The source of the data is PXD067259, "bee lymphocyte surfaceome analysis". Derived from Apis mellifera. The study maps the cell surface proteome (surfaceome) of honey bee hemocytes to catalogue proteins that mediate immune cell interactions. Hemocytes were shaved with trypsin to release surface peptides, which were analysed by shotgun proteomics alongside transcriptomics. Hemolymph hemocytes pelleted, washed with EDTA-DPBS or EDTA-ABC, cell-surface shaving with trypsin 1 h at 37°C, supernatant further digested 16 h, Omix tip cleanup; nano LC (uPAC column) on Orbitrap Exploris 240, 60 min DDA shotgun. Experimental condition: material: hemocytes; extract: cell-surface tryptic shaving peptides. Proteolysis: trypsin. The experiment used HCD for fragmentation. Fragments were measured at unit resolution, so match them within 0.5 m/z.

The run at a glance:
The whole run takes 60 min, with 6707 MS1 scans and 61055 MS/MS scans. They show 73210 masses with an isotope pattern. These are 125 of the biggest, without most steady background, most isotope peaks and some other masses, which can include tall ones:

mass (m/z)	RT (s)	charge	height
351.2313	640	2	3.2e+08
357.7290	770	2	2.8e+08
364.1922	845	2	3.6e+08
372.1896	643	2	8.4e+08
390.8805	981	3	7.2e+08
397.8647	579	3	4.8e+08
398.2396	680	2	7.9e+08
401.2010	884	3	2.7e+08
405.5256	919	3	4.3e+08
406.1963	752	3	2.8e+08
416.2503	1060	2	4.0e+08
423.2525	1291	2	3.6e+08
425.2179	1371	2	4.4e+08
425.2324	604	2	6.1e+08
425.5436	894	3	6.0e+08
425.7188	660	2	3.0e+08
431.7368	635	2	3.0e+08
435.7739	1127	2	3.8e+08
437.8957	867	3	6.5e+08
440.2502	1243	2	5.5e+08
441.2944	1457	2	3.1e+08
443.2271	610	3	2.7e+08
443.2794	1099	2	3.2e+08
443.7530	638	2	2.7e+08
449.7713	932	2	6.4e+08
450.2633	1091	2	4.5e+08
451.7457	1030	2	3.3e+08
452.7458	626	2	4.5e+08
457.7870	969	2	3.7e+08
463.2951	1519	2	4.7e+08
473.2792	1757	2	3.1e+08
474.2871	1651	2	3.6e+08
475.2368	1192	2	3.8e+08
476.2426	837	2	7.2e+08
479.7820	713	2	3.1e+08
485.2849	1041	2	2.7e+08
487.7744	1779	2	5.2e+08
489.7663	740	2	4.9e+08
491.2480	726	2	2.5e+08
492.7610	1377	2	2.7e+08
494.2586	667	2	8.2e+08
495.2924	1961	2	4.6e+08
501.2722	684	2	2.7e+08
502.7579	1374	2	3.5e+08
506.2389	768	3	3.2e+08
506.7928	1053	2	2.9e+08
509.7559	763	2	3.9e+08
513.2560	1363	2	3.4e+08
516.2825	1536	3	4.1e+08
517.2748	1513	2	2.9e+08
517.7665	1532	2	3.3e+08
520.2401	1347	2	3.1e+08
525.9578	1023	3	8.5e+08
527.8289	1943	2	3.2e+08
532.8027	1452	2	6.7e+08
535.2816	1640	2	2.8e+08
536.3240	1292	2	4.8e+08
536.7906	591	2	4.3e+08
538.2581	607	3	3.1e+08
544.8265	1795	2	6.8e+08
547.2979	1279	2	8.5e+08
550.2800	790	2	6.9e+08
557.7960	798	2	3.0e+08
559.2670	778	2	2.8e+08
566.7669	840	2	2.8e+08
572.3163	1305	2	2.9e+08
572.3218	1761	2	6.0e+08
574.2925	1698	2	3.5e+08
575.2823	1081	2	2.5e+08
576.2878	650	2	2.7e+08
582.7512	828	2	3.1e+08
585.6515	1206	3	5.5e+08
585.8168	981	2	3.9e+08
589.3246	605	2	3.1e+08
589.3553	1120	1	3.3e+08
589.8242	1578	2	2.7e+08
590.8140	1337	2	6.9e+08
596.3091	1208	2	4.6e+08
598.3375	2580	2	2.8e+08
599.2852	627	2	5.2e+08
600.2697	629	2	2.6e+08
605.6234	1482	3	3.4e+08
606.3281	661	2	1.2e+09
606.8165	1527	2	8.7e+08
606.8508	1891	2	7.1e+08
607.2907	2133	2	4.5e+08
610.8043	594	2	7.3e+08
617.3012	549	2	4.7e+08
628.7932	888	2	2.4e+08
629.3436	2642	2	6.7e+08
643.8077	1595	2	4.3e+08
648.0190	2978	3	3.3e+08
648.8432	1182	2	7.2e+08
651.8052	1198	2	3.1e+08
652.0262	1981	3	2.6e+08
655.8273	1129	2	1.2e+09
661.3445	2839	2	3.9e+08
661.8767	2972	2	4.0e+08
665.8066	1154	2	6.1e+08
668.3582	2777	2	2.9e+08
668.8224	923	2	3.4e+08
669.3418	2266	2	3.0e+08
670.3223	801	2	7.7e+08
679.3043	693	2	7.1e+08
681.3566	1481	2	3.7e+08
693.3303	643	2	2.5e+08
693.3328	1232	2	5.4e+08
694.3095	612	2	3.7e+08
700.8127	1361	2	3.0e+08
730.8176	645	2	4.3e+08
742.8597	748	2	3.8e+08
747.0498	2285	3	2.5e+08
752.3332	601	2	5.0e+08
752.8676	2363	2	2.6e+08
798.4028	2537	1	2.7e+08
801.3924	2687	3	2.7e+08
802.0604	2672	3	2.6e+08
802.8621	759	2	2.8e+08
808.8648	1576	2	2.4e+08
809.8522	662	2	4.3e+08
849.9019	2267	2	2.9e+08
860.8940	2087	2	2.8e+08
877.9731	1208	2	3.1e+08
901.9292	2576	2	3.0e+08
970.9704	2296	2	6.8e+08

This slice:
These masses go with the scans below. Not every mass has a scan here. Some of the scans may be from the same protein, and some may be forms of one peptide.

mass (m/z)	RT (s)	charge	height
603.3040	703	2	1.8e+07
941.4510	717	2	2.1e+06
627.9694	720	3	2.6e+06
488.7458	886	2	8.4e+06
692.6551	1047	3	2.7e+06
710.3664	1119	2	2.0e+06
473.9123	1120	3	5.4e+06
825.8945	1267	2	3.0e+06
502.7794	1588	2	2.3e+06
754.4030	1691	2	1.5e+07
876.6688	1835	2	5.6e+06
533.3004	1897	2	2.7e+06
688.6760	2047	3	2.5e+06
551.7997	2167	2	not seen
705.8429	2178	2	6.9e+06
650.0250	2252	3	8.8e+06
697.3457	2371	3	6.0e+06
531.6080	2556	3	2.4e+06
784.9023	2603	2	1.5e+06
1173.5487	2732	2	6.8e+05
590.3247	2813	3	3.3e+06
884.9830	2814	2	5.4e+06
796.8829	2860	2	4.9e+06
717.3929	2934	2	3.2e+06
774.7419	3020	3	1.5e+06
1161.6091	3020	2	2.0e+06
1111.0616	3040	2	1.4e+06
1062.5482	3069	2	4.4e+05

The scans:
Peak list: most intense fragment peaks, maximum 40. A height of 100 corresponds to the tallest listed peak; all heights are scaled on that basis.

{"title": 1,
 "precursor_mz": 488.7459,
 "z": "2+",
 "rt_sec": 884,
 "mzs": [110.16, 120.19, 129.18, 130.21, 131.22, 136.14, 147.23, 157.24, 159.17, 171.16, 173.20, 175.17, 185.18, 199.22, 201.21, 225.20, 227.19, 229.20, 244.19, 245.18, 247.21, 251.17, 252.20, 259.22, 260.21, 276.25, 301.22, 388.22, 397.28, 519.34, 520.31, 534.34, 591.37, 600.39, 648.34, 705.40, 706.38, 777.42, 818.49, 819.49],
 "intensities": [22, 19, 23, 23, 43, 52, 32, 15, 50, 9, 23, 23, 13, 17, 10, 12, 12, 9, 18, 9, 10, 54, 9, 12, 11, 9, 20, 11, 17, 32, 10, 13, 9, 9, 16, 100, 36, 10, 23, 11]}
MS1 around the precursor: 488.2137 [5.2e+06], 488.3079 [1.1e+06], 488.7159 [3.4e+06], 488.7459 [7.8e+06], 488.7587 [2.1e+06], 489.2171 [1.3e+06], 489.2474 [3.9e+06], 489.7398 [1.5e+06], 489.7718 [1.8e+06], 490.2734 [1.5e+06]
Suggested sequence: SAIGEGWTR
Match probability: 99%
From: Vacuolar proton pump subunit B (551721, A0A7M7RAS0)
Peak labels: 131.22 a2 | 157.24 y1-H2O | 175.17 y1 | 244.19 a3 | 259.22 y2-NH3 | 276.25 y2 | 301.22 a4 | 519.34 y4 | 520.31 y4 iso1 | 648.34 y5 | 705.40 y6 | 706.38 y6 iso1 | 818.49 y7 | 819.49 y7 iso1

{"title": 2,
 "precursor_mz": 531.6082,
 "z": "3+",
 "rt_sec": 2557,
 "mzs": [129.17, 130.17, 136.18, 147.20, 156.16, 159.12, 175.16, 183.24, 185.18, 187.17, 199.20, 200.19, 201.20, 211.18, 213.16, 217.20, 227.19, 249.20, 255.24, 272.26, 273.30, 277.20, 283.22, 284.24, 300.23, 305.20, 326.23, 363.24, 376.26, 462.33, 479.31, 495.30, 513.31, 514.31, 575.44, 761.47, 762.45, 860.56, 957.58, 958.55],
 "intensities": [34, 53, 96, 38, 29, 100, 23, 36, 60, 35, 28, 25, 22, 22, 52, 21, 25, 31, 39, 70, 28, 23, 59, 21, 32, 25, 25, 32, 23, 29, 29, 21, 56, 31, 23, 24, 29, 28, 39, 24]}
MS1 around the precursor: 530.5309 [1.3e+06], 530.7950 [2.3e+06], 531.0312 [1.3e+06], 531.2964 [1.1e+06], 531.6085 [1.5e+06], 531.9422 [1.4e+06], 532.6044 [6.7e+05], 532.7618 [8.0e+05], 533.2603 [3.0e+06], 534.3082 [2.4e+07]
Suggested sequence: DPIYFPSFIHTQK
Match probability: 99%
From: Catalase (Cat, A0A7M7L745)
Peak labels: 129.17 y1-H2O | 130.17 y1-NH3 | 136.18 immonium Y | 147.20 y1 | 185.18 a2 | 213.16 b2 | 326.23 b3 | 376.26 y3 | 479.31 y8++ | 495.30 y4-H2O | 513.31 y4 | 860.56 y7 | 957.58 y8 | 958.55 y8 iso1

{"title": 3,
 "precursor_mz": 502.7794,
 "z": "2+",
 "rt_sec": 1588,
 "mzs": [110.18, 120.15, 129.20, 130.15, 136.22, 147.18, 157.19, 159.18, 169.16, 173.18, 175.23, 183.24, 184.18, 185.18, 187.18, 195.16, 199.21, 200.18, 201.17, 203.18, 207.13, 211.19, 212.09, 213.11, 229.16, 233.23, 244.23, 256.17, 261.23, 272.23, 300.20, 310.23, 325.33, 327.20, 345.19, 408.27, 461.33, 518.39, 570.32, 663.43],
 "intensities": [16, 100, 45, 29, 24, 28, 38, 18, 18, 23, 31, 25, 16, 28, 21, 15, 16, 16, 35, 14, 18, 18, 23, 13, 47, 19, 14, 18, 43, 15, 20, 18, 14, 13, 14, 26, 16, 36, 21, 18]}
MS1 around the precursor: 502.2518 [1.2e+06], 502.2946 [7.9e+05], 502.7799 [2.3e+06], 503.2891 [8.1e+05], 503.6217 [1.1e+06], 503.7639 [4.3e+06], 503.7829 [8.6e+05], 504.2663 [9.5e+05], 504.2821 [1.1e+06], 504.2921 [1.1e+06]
Suggested sequence: NNIAAIFNK
Match probability: 99%
From: Wolframin isoform X1 (552818, A0A7M7RC85)
Peak labels: 120.15 immonium F | 129.20 y1-H2O | 147.18 y1 | 201.17 a2 | 211.19 b2-H2O | 212.09 b2-NH3 | 229.16 b2 | 244.23 y2-NH3 | 261.23 y2 | 408.27 y3 | 663.43 y6

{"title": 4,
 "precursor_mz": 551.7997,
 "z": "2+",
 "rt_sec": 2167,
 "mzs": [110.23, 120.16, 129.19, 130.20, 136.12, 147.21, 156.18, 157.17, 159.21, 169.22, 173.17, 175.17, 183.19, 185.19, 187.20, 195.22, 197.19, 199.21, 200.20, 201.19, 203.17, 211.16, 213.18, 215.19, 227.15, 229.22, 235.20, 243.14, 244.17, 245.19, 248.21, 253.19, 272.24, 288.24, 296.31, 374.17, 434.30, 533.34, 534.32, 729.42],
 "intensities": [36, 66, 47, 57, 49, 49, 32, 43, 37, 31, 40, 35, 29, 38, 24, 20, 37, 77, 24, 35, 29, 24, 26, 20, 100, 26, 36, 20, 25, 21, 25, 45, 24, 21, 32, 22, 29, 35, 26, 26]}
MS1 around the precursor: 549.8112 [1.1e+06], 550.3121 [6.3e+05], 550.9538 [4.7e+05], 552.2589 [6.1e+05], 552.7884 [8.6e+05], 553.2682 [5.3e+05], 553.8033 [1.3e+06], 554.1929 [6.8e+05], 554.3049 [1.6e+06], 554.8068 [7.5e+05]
Suggested sequence: PEFPVVWTK
Match probability: 99%
From: Lachesin isoform X1 (414035, A0A7M7R7G1)
Peak labels: 120.16 immonium F | 129.19 y1-H2O | 147.21 y1 | 159.21 immonium W | 199.21 a2 | 227.15 b2 | 248.21 y2 | 374.17 b3 | 434.30 y3 | 533.34 y4 | 729.42 y6

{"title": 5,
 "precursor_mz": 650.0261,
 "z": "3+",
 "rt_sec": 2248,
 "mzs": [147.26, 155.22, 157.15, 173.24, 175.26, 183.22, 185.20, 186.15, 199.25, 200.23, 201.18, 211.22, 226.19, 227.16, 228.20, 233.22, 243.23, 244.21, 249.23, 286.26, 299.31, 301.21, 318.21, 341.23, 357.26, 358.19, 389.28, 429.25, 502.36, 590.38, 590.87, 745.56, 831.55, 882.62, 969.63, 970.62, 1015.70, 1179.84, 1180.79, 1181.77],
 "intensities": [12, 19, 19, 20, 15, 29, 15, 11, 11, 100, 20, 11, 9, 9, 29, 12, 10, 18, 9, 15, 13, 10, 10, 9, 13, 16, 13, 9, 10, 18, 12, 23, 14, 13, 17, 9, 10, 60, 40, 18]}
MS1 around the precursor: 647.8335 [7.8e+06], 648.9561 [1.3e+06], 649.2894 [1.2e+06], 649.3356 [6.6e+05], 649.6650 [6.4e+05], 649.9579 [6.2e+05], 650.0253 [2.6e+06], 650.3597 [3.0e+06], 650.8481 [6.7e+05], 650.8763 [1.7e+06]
Suggested sequence: NIANDQLPLSHGSSLIIR
Match probability: 99%
From: Lachesin isoform X1 (414035, A0A7M7R7G1)
Peak labels: 157.15 y1-H2O | 175.26 y1 | 200.23 a2 | 211.22 b2-NH3 | 228.20 b2 | 299.31 b3 | 301.21 y5++ | 590.38 y11++ | 745.56 y7 | 882.62 y8 | 969.63 y9 | 970.62 y9 iso1 | 1179.84 y11 | 1180.79 y11 iso1

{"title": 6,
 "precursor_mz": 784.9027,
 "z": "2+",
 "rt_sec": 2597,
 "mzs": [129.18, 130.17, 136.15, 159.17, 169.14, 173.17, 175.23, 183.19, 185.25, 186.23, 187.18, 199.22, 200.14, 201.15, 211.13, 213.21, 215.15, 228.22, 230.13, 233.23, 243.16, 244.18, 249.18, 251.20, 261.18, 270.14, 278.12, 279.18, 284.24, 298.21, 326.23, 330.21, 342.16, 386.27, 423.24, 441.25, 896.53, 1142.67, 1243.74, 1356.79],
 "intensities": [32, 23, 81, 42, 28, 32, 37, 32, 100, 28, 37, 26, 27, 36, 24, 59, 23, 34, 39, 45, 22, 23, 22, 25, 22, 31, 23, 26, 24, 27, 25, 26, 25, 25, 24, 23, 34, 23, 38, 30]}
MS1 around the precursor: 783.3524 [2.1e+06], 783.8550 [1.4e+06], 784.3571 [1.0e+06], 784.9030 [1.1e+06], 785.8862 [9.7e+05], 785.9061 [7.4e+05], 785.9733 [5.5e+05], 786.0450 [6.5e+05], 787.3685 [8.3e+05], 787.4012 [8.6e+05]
Suggested sequence: VILTDMSSYAEALR
Match probability: 80%
From: Vacuolar proton pump subunit B (551721, A0A7M7RAS0), if the peptide is right
Peak labels: 136.15 immonium Y | 175.23 y1 | 185.25 a2 | 213.21 b2 | 298.21 a3 | 326.23 b3 | 896.53 y8 | 1142.67 y10 | 1243.74 y11 | 1356.79 y12

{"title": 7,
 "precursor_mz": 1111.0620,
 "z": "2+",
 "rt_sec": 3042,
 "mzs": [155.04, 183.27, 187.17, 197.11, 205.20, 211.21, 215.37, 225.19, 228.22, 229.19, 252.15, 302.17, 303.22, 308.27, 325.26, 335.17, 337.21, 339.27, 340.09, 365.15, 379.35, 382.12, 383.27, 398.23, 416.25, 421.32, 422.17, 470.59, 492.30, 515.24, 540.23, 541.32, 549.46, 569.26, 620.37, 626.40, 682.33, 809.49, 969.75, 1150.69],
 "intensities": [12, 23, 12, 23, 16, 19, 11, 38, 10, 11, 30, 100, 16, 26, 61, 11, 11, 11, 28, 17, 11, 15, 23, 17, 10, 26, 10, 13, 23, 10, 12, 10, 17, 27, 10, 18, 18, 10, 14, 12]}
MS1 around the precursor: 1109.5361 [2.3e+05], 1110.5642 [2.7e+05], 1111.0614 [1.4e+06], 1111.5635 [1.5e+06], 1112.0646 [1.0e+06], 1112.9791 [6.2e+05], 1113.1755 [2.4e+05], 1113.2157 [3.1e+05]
Suggested sequence: GPPILAEDFLDIEGQPINPW
Match probability: 90%
From: Vacuolar proton pump subunit B (551721, A0A7M7RAS0)
Peak labels: 155.04 b2 | 187.17 y1-H2O | 205.20 y1 | 252.15 b3 | 302.17 y2 | 337.21 a4 | 365.15 b4 | 398.23 y3-H2O | 416.25 y3 | 549.46 b6 | 626.40 y5 | 1150.69 b11-H2O or y10-H2O

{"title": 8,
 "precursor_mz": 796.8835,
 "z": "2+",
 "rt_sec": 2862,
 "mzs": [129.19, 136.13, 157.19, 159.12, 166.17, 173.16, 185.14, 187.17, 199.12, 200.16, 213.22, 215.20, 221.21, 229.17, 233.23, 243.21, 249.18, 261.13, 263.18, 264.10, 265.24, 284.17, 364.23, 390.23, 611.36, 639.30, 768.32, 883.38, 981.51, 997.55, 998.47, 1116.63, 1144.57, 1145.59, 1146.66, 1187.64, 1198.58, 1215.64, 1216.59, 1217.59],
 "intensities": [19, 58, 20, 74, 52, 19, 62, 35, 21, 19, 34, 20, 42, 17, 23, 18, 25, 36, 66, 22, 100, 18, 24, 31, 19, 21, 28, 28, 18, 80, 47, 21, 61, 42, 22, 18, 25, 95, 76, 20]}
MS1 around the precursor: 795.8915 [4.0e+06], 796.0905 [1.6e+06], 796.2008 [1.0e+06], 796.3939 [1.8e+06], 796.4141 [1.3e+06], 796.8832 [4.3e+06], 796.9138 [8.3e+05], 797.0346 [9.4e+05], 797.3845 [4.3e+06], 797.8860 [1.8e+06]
Suggested sequence: SVLDSHEDNFAIVF
Match probability: 99%
From: Vacuolar proton pump subunit B (551721, A0A7M7RAS0)
Peak labels: 159.12 a2 | 166.17 y1 | 187.17 b2 | 265.24 y2 | 611.36 a6 | 639.30 b6 | 768.32 b7 | 883.38 b8 | 997.55 b9 | 998.47 b9 iso1 | 1144.57 b10 | 1145.59 b10 iso1 | 1187.64 a11 | 1198.58 b11-NH3 | 1215.64 b11 | 1216.59 b11 iso1

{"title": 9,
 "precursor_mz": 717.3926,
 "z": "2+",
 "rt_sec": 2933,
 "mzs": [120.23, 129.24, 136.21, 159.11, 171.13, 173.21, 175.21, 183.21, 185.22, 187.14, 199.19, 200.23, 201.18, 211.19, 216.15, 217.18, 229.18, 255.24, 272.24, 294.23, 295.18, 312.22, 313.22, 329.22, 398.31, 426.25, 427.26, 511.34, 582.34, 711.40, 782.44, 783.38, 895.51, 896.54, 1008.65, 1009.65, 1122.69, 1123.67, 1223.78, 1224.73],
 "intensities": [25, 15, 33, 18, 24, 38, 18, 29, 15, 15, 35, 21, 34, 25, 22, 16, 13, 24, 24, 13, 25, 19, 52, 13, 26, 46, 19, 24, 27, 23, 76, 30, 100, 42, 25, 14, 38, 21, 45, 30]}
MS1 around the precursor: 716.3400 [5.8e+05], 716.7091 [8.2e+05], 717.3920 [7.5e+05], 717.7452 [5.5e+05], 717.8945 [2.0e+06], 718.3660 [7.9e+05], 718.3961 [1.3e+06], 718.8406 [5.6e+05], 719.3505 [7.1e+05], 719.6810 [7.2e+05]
Suggested sequence: IPTNILAEFYPR
Match probability: 99%
From: Vacuolar proton pump subunit B (551721, A0A7M7RAS0)
Peak labels: 120.23 immonium F | 136.21 immonium Y | 175.21 y1 | 183.21 a2 | 211.19 b2 | 255.24 y2-NH3 | 272.24 y2 | 294.23 b3-H2O | 295.18 b3-NH3 | 312.22 b3 | 398.31 a4 | 426.25 b4 | 511.34 a5 | 582.34 y4 | 711.40 y5 | 782.44 y6 | 783.38 y6 iso1 | 895.51 y7 | 896.54 y7 iso1 | 1008.65 y8 | 1009.65 y8 iso1 | 1122.69 y9 | 1123.67 y9 iso1 | 1223.78 y10 | 1224.73 y10 iso1

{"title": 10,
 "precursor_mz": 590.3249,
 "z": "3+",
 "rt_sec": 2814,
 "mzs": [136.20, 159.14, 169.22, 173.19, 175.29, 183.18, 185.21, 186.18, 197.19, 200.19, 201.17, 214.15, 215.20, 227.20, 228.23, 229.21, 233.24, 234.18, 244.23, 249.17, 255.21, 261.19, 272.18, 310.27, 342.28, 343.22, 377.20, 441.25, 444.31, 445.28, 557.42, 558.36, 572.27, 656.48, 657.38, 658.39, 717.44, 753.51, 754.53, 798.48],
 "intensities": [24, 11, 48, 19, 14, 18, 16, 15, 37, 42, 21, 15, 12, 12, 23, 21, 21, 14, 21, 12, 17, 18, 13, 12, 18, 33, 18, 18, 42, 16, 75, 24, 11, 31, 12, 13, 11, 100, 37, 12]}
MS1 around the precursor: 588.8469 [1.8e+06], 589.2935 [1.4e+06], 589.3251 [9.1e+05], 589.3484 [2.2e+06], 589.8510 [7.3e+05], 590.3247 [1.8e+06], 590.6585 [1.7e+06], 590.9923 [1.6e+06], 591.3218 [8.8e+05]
Suggested sequence: NINVEVEFAPVITAPR
Match probability: 99%
From: Lachesin isoform X1 (414035, A0A7M7R7G1)
Peak labels: 175.29 y1 | 200.19 a2 | 228.23 b2 | 255.21 y2-NH3 | 272.18 y2 | 342.28 b3 | 343.22 y3 | 441.25 b4 | 444.31 y4 | 445.28 y4 iso1 | 557.42 y5 | 558.36 y5 iso1 | 656.48 y6 | 657.38 y6 iso1 | 753.51 y7 | 754.53 y7 iso1 | 798.48 b7

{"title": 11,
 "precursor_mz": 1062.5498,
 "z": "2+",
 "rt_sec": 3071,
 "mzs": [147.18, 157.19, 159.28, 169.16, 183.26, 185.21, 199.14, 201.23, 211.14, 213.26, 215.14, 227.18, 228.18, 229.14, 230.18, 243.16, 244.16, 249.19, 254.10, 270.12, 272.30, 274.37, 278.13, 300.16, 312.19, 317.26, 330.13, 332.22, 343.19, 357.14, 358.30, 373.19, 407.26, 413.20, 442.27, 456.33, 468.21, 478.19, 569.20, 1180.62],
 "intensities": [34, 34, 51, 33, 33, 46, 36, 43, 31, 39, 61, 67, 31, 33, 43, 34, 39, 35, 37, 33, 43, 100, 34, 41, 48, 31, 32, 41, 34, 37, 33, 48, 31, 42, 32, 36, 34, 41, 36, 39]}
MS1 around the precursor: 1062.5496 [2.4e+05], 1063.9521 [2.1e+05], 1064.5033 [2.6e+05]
Suggested sequence: VDLTFTSEALNAIASLAMEK
Match probability: 40%
From: ATP-dependent Clp protease ATP-binding subunit clpX-like, mitochondrial isoform X1 (411141, A0A7M7LPV9), if the peptide is right
Peak labels: 147.18 y1 | 215.14 b2 | 300.16 a3 | 407.26 y3 | 478.19 y4

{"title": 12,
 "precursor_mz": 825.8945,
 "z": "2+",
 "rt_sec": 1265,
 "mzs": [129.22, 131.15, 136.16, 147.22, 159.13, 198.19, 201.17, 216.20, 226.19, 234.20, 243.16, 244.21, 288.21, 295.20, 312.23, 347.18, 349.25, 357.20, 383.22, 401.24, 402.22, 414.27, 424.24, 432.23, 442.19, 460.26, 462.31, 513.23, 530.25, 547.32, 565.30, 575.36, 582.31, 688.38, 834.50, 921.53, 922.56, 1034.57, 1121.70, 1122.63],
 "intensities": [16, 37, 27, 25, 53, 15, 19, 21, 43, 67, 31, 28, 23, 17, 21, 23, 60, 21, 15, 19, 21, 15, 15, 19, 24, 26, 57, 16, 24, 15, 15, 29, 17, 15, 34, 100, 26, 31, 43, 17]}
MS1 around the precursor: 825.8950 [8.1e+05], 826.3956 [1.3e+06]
Suggested sequence: SAENQSISGSDILDSK
Match probability: 99%
From: ATP-dependent Clp protease ATP-binding subunit clpX-like, mitochondrial isoform X1 (411141, A0A7M7LPV9)
Peak labels: 129.22 y1-H2O | 131.15 a2 | 147.22 y1 | 159.13 b2 | 216.20 y2-H2O | 234.20 y2 | 288.21 b3 | 349.25 y3 | 402.22 b4 | 462.31 y4 | 513.23 b5-NH3 | 530.25 b5 | 575.36 y5 | 834.50 y8 | 921.53 y9 | 922.56 y9 iso1 | 1034.57 y10 | 1121.70 y11 | 1122.63 y11 iso1

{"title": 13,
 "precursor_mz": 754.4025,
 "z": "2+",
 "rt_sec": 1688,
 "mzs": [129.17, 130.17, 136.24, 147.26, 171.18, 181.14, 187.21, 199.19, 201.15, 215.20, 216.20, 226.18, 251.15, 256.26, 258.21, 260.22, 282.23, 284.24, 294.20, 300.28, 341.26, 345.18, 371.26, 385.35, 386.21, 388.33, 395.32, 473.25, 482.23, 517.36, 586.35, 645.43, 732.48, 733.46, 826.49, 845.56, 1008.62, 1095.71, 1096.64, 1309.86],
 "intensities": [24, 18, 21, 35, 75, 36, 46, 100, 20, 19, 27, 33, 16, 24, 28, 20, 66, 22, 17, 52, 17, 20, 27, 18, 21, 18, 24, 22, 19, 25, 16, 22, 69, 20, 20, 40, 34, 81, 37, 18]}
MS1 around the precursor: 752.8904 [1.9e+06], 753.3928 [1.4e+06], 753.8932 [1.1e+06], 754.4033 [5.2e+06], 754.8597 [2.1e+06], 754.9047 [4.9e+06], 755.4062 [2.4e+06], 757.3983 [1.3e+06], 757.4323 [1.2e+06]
Suggested sequence: TPTISYISQEQIK
Match probability: 99%
From: Lachesin isoform X1 (414035, A0A7M7R7G1)
Peak labels: 129.17 y1-H2O | 136.24 immonium Y | 147.26 y1 | 171.18 a2 | 181.14 b2-H2O | 199.19 b2 | 260.22 y2 | 282.23 b3-H2O | 300.28 b3 | 371.26 y3-NH3 | 385.35 a4 | 388.33 y3 | 395.32 b4-H2O | 482.23 b5-H2O | 517.36 y4 | 645.43 y5 | 732.48 y6 | 733.46 y6 iso1 | 845.56 y7 | 1008.62 y8 | 1095.71 y9 | 1096.64 y9 iso1 | 1309.86 y11

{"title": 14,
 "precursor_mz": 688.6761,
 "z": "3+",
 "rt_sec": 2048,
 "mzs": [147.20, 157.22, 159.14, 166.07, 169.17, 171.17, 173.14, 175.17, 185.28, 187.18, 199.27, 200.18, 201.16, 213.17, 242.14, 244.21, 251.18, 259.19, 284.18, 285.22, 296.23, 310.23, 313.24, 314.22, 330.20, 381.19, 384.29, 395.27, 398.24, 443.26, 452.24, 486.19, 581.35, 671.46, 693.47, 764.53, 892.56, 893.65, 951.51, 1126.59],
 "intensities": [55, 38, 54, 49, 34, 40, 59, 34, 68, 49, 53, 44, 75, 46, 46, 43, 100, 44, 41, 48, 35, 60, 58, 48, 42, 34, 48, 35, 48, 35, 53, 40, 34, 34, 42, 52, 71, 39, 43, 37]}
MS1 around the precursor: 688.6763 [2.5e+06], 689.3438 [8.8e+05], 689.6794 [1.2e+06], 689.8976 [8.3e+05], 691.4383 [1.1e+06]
Suggested sequence: FQGTHDTNSALGAALQAAYK
Match probability: 90%
From: Protein transport protein Sec24B isoform X1 (LOC411410, A0A7M7MVN3)
Peak labels: 147.20 y1 | 310.23 y2 | 381.19 y3 | 452.24 y4 | 693.47 y6 | 764.53 y7 | 892.56 y9 | 893.65 y9 iso1

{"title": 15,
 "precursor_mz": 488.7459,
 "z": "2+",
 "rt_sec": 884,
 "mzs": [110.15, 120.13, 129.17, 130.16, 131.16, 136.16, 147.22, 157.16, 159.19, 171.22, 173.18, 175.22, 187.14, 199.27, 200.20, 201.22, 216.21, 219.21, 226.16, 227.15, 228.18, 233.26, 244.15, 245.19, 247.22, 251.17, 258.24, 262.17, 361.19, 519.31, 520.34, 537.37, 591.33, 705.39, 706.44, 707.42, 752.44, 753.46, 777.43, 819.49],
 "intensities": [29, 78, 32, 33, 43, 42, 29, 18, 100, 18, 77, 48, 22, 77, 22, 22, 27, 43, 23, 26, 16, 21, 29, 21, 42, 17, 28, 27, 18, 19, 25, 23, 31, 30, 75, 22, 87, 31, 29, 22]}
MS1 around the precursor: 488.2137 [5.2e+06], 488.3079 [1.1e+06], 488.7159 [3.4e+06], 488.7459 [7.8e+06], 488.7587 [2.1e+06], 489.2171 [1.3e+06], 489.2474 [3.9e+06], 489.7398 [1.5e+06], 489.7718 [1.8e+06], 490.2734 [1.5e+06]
Same precursor as scan 1 and at about the same time. The peaks in common include scan 1's y1, y4 and y6.
Suggested sequence: SAIGEGWTR
Match probability: 95%
From: Vacuolar proton pump subunit B (551721, A0A7M7RAS0)
Peak labels: 131.16 a2 | 157.16 y1-H2O | 175.22 y1 | 244.15 a3 | 258.24 y2-H2O | 519.31 y4 | 705.39 y6

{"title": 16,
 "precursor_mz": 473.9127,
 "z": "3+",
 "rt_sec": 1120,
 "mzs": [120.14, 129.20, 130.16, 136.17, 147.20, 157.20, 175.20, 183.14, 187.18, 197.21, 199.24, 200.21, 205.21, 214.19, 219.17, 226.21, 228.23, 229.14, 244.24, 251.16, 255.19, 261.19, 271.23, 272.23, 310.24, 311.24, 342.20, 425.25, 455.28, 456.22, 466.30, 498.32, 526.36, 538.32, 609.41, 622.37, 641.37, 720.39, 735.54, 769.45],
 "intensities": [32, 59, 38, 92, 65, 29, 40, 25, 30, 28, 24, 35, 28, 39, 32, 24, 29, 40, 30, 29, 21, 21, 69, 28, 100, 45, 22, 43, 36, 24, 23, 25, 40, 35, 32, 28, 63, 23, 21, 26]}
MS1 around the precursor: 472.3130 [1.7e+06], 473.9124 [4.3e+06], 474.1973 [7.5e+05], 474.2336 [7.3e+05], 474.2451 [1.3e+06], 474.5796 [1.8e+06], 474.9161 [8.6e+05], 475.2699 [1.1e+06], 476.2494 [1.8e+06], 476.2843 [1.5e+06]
Suggested sequence: RNPSADQLIDYK
Match probability: 99%
From: Catalase (Cat, A0A7M7L745)
Peak labels: 129.20 a1 or y1-H2O | 136.17 immonium Y | 147.20 y1 | 228.23 b4++ | 271.23 b2 | 310.24 y2 | 425.25 y3 | 455.28 b4 | 498.32 b9++ or a5 | 526.36 b5 | 538.32 y4 | 641.37 b6 | 769.45 b7

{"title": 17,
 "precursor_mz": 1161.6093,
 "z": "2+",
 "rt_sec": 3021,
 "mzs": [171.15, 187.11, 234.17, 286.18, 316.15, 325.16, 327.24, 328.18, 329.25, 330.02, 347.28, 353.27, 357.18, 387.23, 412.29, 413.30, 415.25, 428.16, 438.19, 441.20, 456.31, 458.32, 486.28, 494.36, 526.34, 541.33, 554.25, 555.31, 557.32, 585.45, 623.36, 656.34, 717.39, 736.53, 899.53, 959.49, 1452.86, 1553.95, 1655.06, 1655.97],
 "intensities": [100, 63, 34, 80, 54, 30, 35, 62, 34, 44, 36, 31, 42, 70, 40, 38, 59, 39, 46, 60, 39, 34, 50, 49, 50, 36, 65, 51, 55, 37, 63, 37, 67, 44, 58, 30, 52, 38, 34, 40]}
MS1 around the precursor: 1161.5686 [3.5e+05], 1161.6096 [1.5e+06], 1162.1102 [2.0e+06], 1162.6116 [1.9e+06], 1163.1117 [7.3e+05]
Suggested sequence: AVVGEEALTPDDLLYLEFLSK
Match probability: 99%
From: Vacuolar proton pump subunit B (551721, A0A7M7RAS0)
Peak labels: 171.15 b2 | 234.17 y2 | 327.24 b4 | 347.28 y3 | 438.19 b5-H2O | 456.31 b5 | 494.36 y4 | 557.32 a6 | 585.45 b6 | 623.36 y5 | 656.34 b7 | 736.53 y6 | 899.53 y7 | 1452.86 y12 | 1553.95 y13

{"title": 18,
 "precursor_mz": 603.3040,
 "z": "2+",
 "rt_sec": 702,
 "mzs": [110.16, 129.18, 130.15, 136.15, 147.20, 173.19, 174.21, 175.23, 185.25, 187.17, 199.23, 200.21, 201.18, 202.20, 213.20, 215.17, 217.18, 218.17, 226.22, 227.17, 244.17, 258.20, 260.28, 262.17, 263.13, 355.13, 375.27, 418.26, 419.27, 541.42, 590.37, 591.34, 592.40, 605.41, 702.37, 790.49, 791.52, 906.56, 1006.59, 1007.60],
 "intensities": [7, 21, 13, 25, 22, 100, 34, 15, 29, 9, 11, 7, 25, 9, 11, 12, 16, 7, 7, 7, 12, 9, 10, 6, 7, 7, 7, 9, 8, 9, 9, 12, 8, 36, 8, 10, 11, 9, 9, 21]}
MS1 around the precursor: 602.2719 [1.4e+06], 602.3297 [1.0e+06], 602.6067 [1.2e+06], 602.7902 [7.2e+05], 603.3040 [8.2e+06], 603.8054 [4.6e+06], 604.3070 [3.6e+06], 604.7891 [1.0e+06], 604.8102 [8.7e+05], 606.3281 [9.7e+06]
Suggested sequence: EASKSDSVSPAK
Match probability: 70%
From: LOW QUALITY PROTEIN: uncharacterized protein LOC107964589 (LOC107964589, A0A7M7MKM8), if the peptide is right
Peak labels: 129.18 y1-H2O | 147.20 y1 | 173.19 a2 | 201.18 b2 | 260.28 a3 | 590.37 a6 | 790.49 y8

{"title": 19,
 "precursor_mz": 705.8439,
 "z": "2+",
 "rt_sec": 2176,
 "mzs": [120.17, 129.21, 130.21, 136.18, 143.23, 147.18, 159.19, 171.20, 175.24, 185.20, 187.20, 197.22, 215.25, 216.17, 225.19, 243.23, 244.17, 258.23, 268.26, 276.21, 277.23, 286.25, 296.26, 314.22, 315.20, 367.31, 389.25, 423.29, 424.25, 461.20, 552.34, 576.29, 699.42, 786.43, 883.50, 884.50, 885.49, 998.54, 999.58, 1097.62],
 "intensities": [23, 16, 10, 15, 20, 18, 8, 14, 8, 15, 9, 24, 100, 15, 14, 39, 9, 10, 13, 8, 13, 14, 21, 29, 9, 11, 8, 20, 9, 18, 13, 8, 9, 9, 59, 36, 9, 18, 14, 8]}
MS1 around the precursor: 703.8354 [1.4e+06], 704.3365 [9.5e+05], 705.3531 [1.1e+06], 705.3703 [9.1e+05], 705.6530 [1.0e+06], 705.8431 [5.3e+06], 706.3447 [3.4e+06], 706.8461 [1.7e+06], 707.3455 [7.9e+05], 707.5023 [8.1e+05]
Suggested sequence: ELAVDPSFEFEK
Match probability: 99%
From: Probable ribosome biogenesis protein RLP24 (100576457, A0A7M7LK28)
Peak labels: 120.17 immonium F | 129.21 y1-H2O | 147.18 y1 | 215.25 a2 | 225.19 b2-H2O | 243.23 b2 | 258.23 y2-H2O | 276.21 y2 | 286.25 a3 | 296.26 b3-H2O | 314.22 b3 | 423.29 y3 | 552.34 y4 | 699.42 y5 | 786.43 y6 | 883.50 y7 | 884.50 y7 iso1 | 998.54 y8 | 999.58 y8 iso1 | 1097.62 y9

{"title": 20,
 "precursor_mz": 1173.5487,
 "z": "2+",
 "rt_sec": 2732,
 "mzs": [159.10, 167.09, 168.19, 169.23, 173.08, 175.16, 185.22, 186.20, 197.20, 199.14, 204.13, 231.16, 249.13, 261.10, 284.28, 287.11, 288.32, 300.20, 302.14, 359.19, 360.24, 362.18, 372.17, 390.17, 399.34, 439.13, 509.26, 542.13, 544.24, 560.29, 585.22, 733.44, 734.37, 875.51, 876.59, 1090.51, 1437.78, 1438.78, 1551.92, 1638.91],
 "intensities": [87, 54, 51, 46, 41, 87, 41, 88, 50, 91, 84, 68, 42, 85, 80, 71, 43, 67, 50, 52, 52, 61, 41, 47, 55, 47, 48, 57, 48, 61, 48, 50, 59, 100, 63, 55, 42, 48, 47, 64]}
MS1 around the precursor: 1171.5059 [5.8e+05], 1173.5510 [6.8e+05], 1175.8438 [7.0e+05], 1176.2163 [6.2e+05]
Suggested sequence: EMFTSLSNGEDFITTEQLQR
Match probability: 90%
From: Wolframin isoform X1 (552818, A0A7M7RC85)
Peak labels: 175.16 y1 | 261.10 b2 | 390.17 b3-H2O | 509.26 b4 | 544.24 y4 | 875.51 y7 | 876.59 y7 iso1

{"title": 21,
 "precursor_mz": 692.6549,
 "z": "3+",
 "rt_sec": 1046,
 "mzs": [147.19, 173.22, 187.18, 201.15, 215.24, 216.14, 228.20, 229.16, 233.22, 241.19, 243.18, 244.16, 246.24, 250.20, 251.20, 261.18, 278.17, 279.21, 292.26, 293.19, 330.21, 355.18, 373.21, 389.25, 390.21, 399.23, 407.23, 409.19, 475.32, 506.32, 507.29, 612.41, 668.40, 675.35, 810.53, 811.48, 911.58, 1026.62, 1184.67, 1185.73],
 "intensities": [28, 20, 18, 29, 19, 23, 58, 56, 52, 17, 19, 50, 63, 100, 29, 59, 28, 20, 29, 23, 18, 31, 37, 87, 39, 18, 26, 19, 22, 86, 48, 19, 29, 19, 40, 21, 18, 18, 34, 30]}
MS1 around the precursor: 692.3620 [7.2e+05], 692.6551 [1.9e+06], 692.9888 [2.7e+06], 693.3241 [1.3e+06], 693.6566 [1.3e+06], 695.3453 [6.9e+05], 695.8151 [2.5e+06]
Suggested sequence: NYEENEISADTPTHSQIK
Match probability: 99%
From: Microfibrillar-associated protein 1 isoform X1 (LOC412412, A0A7M7MWH4)
Peak labels: 147.19 y1 | 243.18 y2-NH3 | 250.20 a2 | 261.18 b2-NH3 | 278.17 b2 | 389.25 b3-H2O | 407.23 b3 | 475.32 y4 | 612.41 y5 | 810.53 y7 | 811.48 y7 iso1 | 911.58 y8 | 1026.62 y9 | 1184.67 y11 | 1185.73 y11 iso1

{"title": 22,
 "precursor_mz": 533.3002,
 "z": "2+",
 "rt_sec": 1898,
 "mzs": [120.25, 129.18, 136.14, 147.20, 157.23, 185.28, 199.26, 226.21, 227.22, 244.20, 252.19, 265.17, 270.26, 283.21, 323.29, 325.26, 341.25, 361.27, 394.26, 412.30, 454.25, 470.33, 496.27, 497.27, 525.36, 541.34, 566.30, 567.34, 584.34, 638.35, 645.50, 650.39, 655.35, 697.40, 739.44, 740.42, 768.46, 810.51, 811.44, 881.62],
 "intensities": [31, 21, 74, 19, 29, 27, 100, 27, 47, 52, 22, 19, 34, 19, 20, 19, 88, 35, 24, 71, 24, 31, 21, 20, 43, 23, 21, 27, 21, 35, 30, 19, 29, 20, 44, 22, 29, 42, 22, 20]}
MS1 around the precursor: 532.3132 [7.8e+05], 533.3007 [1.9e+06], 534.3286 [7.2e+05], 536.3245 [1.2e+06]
Suggested sequence: no reliable match

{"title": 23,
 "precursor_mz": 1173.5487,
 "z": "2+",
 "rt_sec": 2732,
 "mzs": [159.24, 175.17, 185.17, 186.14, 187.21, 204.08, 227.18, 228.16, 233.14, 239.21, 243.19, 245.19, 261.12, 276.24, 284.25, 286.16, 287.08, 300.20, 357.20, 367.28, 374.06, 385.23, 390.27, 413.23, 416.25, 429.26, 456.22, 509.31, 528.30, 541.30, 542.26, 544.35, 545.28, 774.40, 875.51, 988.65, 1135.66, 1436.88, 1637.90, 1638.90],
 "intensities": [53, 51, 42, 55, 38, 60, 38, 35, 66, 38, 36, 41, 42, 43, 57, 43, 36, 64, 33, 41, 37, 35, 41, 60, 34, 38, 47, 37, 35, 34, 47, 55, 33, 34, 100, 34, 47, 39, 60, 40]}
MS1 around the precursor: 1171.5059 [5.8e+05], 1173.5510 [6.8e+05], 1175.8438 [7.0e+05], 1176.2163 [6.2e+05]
Same precursor as scan 20 and at about the same time. Recurring here: scan 20's b2, b4, y1, y4 and y7.
Suggested sequence: EMFTSLSNGEDFITTEQLQR
Match probability: 99%
From: Wolframin isoform X1 (552818, A0A7M7RC85)
Peak labels: 175.17 y1 | 233.14 a2 | 243.19 b2-H2O | 261.12 b2 | 390.27 b3-H2O | 416.25 y3 | 509.31 b4 | 544.35 y4 | 774.40 y6 | 875.51 y7 | 988.65 y8 | 1135.66 y9 | 1436.88 y12 | 1637.90 y14 | 1638.90 y14 iso1

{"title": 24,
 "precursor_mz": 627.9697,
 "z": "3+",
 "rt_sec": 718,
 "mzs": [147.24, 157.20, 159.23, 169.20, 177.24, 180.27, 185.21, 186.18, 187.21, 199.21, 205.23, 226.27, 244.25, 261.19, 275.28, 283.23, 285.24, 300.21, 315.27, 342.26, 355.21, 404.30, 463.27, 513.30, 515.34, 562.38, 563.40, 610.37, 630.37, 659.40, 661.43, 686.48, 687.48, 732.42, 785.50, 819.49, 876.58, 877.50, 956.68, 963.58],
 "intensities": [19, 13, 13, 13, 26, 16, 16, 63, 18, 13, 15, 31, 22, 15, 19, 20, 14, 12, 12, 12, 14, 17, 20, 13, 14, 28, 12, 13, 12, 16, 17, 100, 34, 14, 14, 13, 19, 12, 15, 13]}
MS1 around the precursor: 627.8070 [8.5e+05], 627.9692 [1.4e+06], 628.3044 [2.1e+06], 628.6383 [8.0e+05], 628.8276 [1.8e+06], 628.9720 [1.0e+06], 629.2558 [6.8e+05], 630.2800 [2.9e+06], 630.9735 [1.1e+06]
Suggested sequence: ANVGPQSGPSDSVGPQEGAK
Match probability: 90%
From: Apidermin 3 precursor (409716, A0A7M6W8H3)
Peak labels: 147.24 y1 | 169.20 b2-NH3 | 186.18 b2 | 275.28 y3 | 285.24 b3 | 315.27 y6++ | 342.26 b4 | 404.30 y4 | 515.34 y5-NH3 | 686.48 y7 | 687.48 y7 iso1 | 785.50 y8

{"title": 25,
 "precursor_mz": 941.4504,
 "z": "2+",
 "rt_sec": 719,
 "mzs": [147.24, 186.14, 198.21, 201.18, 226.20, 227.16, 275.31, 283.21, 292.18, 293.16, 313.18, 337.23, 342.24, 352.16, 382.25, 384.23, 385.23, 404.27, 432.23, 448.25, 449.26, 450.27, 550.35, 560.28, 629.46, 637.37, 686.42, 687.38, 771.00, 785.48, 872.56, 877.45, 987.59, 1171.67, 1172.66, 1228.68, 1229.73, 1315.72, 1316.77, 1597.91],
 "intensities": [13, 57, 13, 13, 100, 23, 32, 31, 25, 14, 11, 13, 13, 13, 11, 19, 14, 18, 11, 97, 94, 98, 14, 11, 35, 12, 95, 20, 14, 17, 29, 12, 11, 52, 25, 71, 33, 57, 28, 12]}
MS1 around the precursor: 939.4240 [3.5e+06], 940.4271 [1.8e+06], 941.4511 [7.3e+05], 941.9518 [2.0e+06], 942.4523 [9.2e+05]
Same neutral mass as scan 24, in a different charge state and at about the same time. Shared peaks include scan 24's b2, b4, y1, y3, y4, y7 and y8.
Suggested sequence: ANVGPQSGPSDSVGPQEGAK
Match probability: 99%
From: Apidermin 3 precursor (409716, A0A7M6W8H3)
Peak labels: 147.24 y1 | 186.14 b2 | 201.18 y2-NH3 | 275.31 y3 | 342.24 b4 | 404.27 y4 | 550.35 b6-NH3 | 629.46 y6 | 637.37 b7-NH3 | 686.42 y7 | 687.38 y7 iso1 | 771.00 y16++ | 785.48 y8 | 872.56 y9 | 877.45 b10-H2O | 987.59 y10 | 1171.67 y12 | 1172.66 y12 iso1 | 1228.68 y13 | 1229.73 y13 iso1 | 1315.72 y14 | 1316.77 y14 iso1 | 1597.91 y17

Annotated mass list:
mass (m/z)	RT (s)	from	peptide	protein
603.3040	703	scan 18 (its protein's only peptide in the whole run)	EASKSDSVSPAK (uncertain)	LOW QUALITY PROTEIN: uncharacterized protein LOC107964589 (A0A7M7MKM8), if the peptide is right (rests on one peptide)
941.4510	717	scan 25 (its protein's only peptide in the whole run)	ANVGPQSGPSDSVGPQEGAK	Apidermin 3 precursor (A0A7M6W8H3) (rests on one peptide)
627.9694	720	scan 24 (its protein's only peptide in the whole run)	ANVGPQSGPSDSVGPQEGAK	Apidermin 3 precursor (A0A7M6W8H3) (rests on one peptide)
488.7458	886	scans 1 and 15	SAIGEGWTR	Vacuolar proton pump subunit B (A0A7M7RAS0)
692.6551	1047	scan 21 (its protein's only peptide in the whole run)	NYEENEISADTPTHSQIK	Microfibrillar-associated protein 1 isoform X1 (A0A7M7MWH4) (rests on one peptide)
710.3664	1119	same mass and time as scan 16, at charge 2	RNPSADQLIDYK	Cat
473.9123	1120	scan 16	RNPSADQLIDYK	Cat
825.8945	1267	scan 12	SAENQSISGSDILDSK	ATP-dependent Clp protease ATP-binding subunit clpX-like, mitochondrial isoform X1 (A0A7M7LPV9)
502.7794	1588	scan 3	NNIAAIFNK	Wolframin isoform X1 (A0A7M7RC85)
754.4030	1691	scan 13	TPTISYISQEQIK	Lachesin isoform X1 (A0A7M7R7G1)
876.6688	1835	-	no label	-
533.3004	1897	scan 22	no label	-
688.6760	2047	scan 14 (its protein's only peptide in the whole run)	FQGTHDTNSALGAALQAAYK	Protein transport protein Sec24B isoform X1 (A0A7M7MVN3) (rests on one peptide)
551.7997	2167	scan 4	PEFPVVWTK	Lachesin isoform X1 (A0A7M7R7G1)
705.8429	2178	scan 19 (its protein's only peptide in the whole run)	ELAVDPSFEFEK	Probable ribosome biogenesis protein RLP24 (A0A7M7LK28) (rests on one peptide)
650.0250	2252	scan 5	NIANDQLPLSHGSSLIIR	Lachesin isoform X1 (A0A7M7R7G1)
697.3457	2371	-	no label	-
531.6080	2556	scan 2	DPIYFPSFIHTQK	Cat
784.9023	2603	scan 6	VILTDMSSYAEALR (uncertain)	Vacuolar proton pump subunit B (A0A7M7RAS0), if the peptide is right
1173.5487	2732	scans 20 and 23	EMFTSLSNGEDFITTEQLQR	Wolframin isoform X1 (A0A7M7RC85)
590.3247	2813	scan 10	NINVEVEFAPVITAPR	Lachesin isoform X1 (A0A7M7R7G1)
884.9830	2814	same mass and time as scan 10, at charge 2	NINVEVEFAPVITAPR	Lachesin isoform X1 (A0A7M7R7G1)
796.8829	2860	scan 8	SVLDSHEDNFAIVF	Vacuolar proton pump subunit B (A0A7M7RAS0)
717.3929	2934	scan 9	IPTNILAEFYPR	Vacuolar proton pump subunit B (A0A7M7RAS0)
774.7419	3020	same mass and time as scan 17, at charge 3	AVVGEEALTPDDLLYLEFLSK	Vacuolar proton pump subunit B (A0A7M7RAS0)
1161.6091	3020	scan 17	AVVGEEALTPDDLLYLEFLSK	Vacuolar proton pump subunit B (A0A7M7RAS0)
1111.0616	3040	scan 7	GPPILAEDFLDIEGQPINPW	Vacuolar proton pump subunit B (A0A7M7RAS0)
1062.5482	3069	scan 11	VDLTFTSEALNAIASLAMEK (only a guess)	ATP-dependent Clp protease ATP-binding subunit clpX-like, mitochondrial isoform X1 (A0A7M7LPV9), if the peptide is right

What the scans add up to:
- Scans 1, 7, 8, 9, 15 and 17: 5 peptides of Vacuolar proton pump subunit B (551721, A0A7M7RAS0). These scans cover residues 126-145, 203-216, 389-397, 422-442 and 480-491 of its 495 residues. Scan 6 may belong here too.
- Scans 2 and 16: 2 peptides of Catalase (Cat, A0A7M7L745). These scans cover residues 90-101 and 240-252 of its 597 residues.
- Scans 3, 20 and 23: 2 peptides of Wolframin isoform X1 (552818, A0A7M7RC85). These scans cover residues 123-142 and 686-694 of its 864 residues.
- Scans 4, 5, 10 and 13: 4 peptides of Lachesin isoform X1 (414035, A0A7M7R7G1). These scans cover residues 21-33, 49-57, 61-78 and 214-229 of its 363 residues.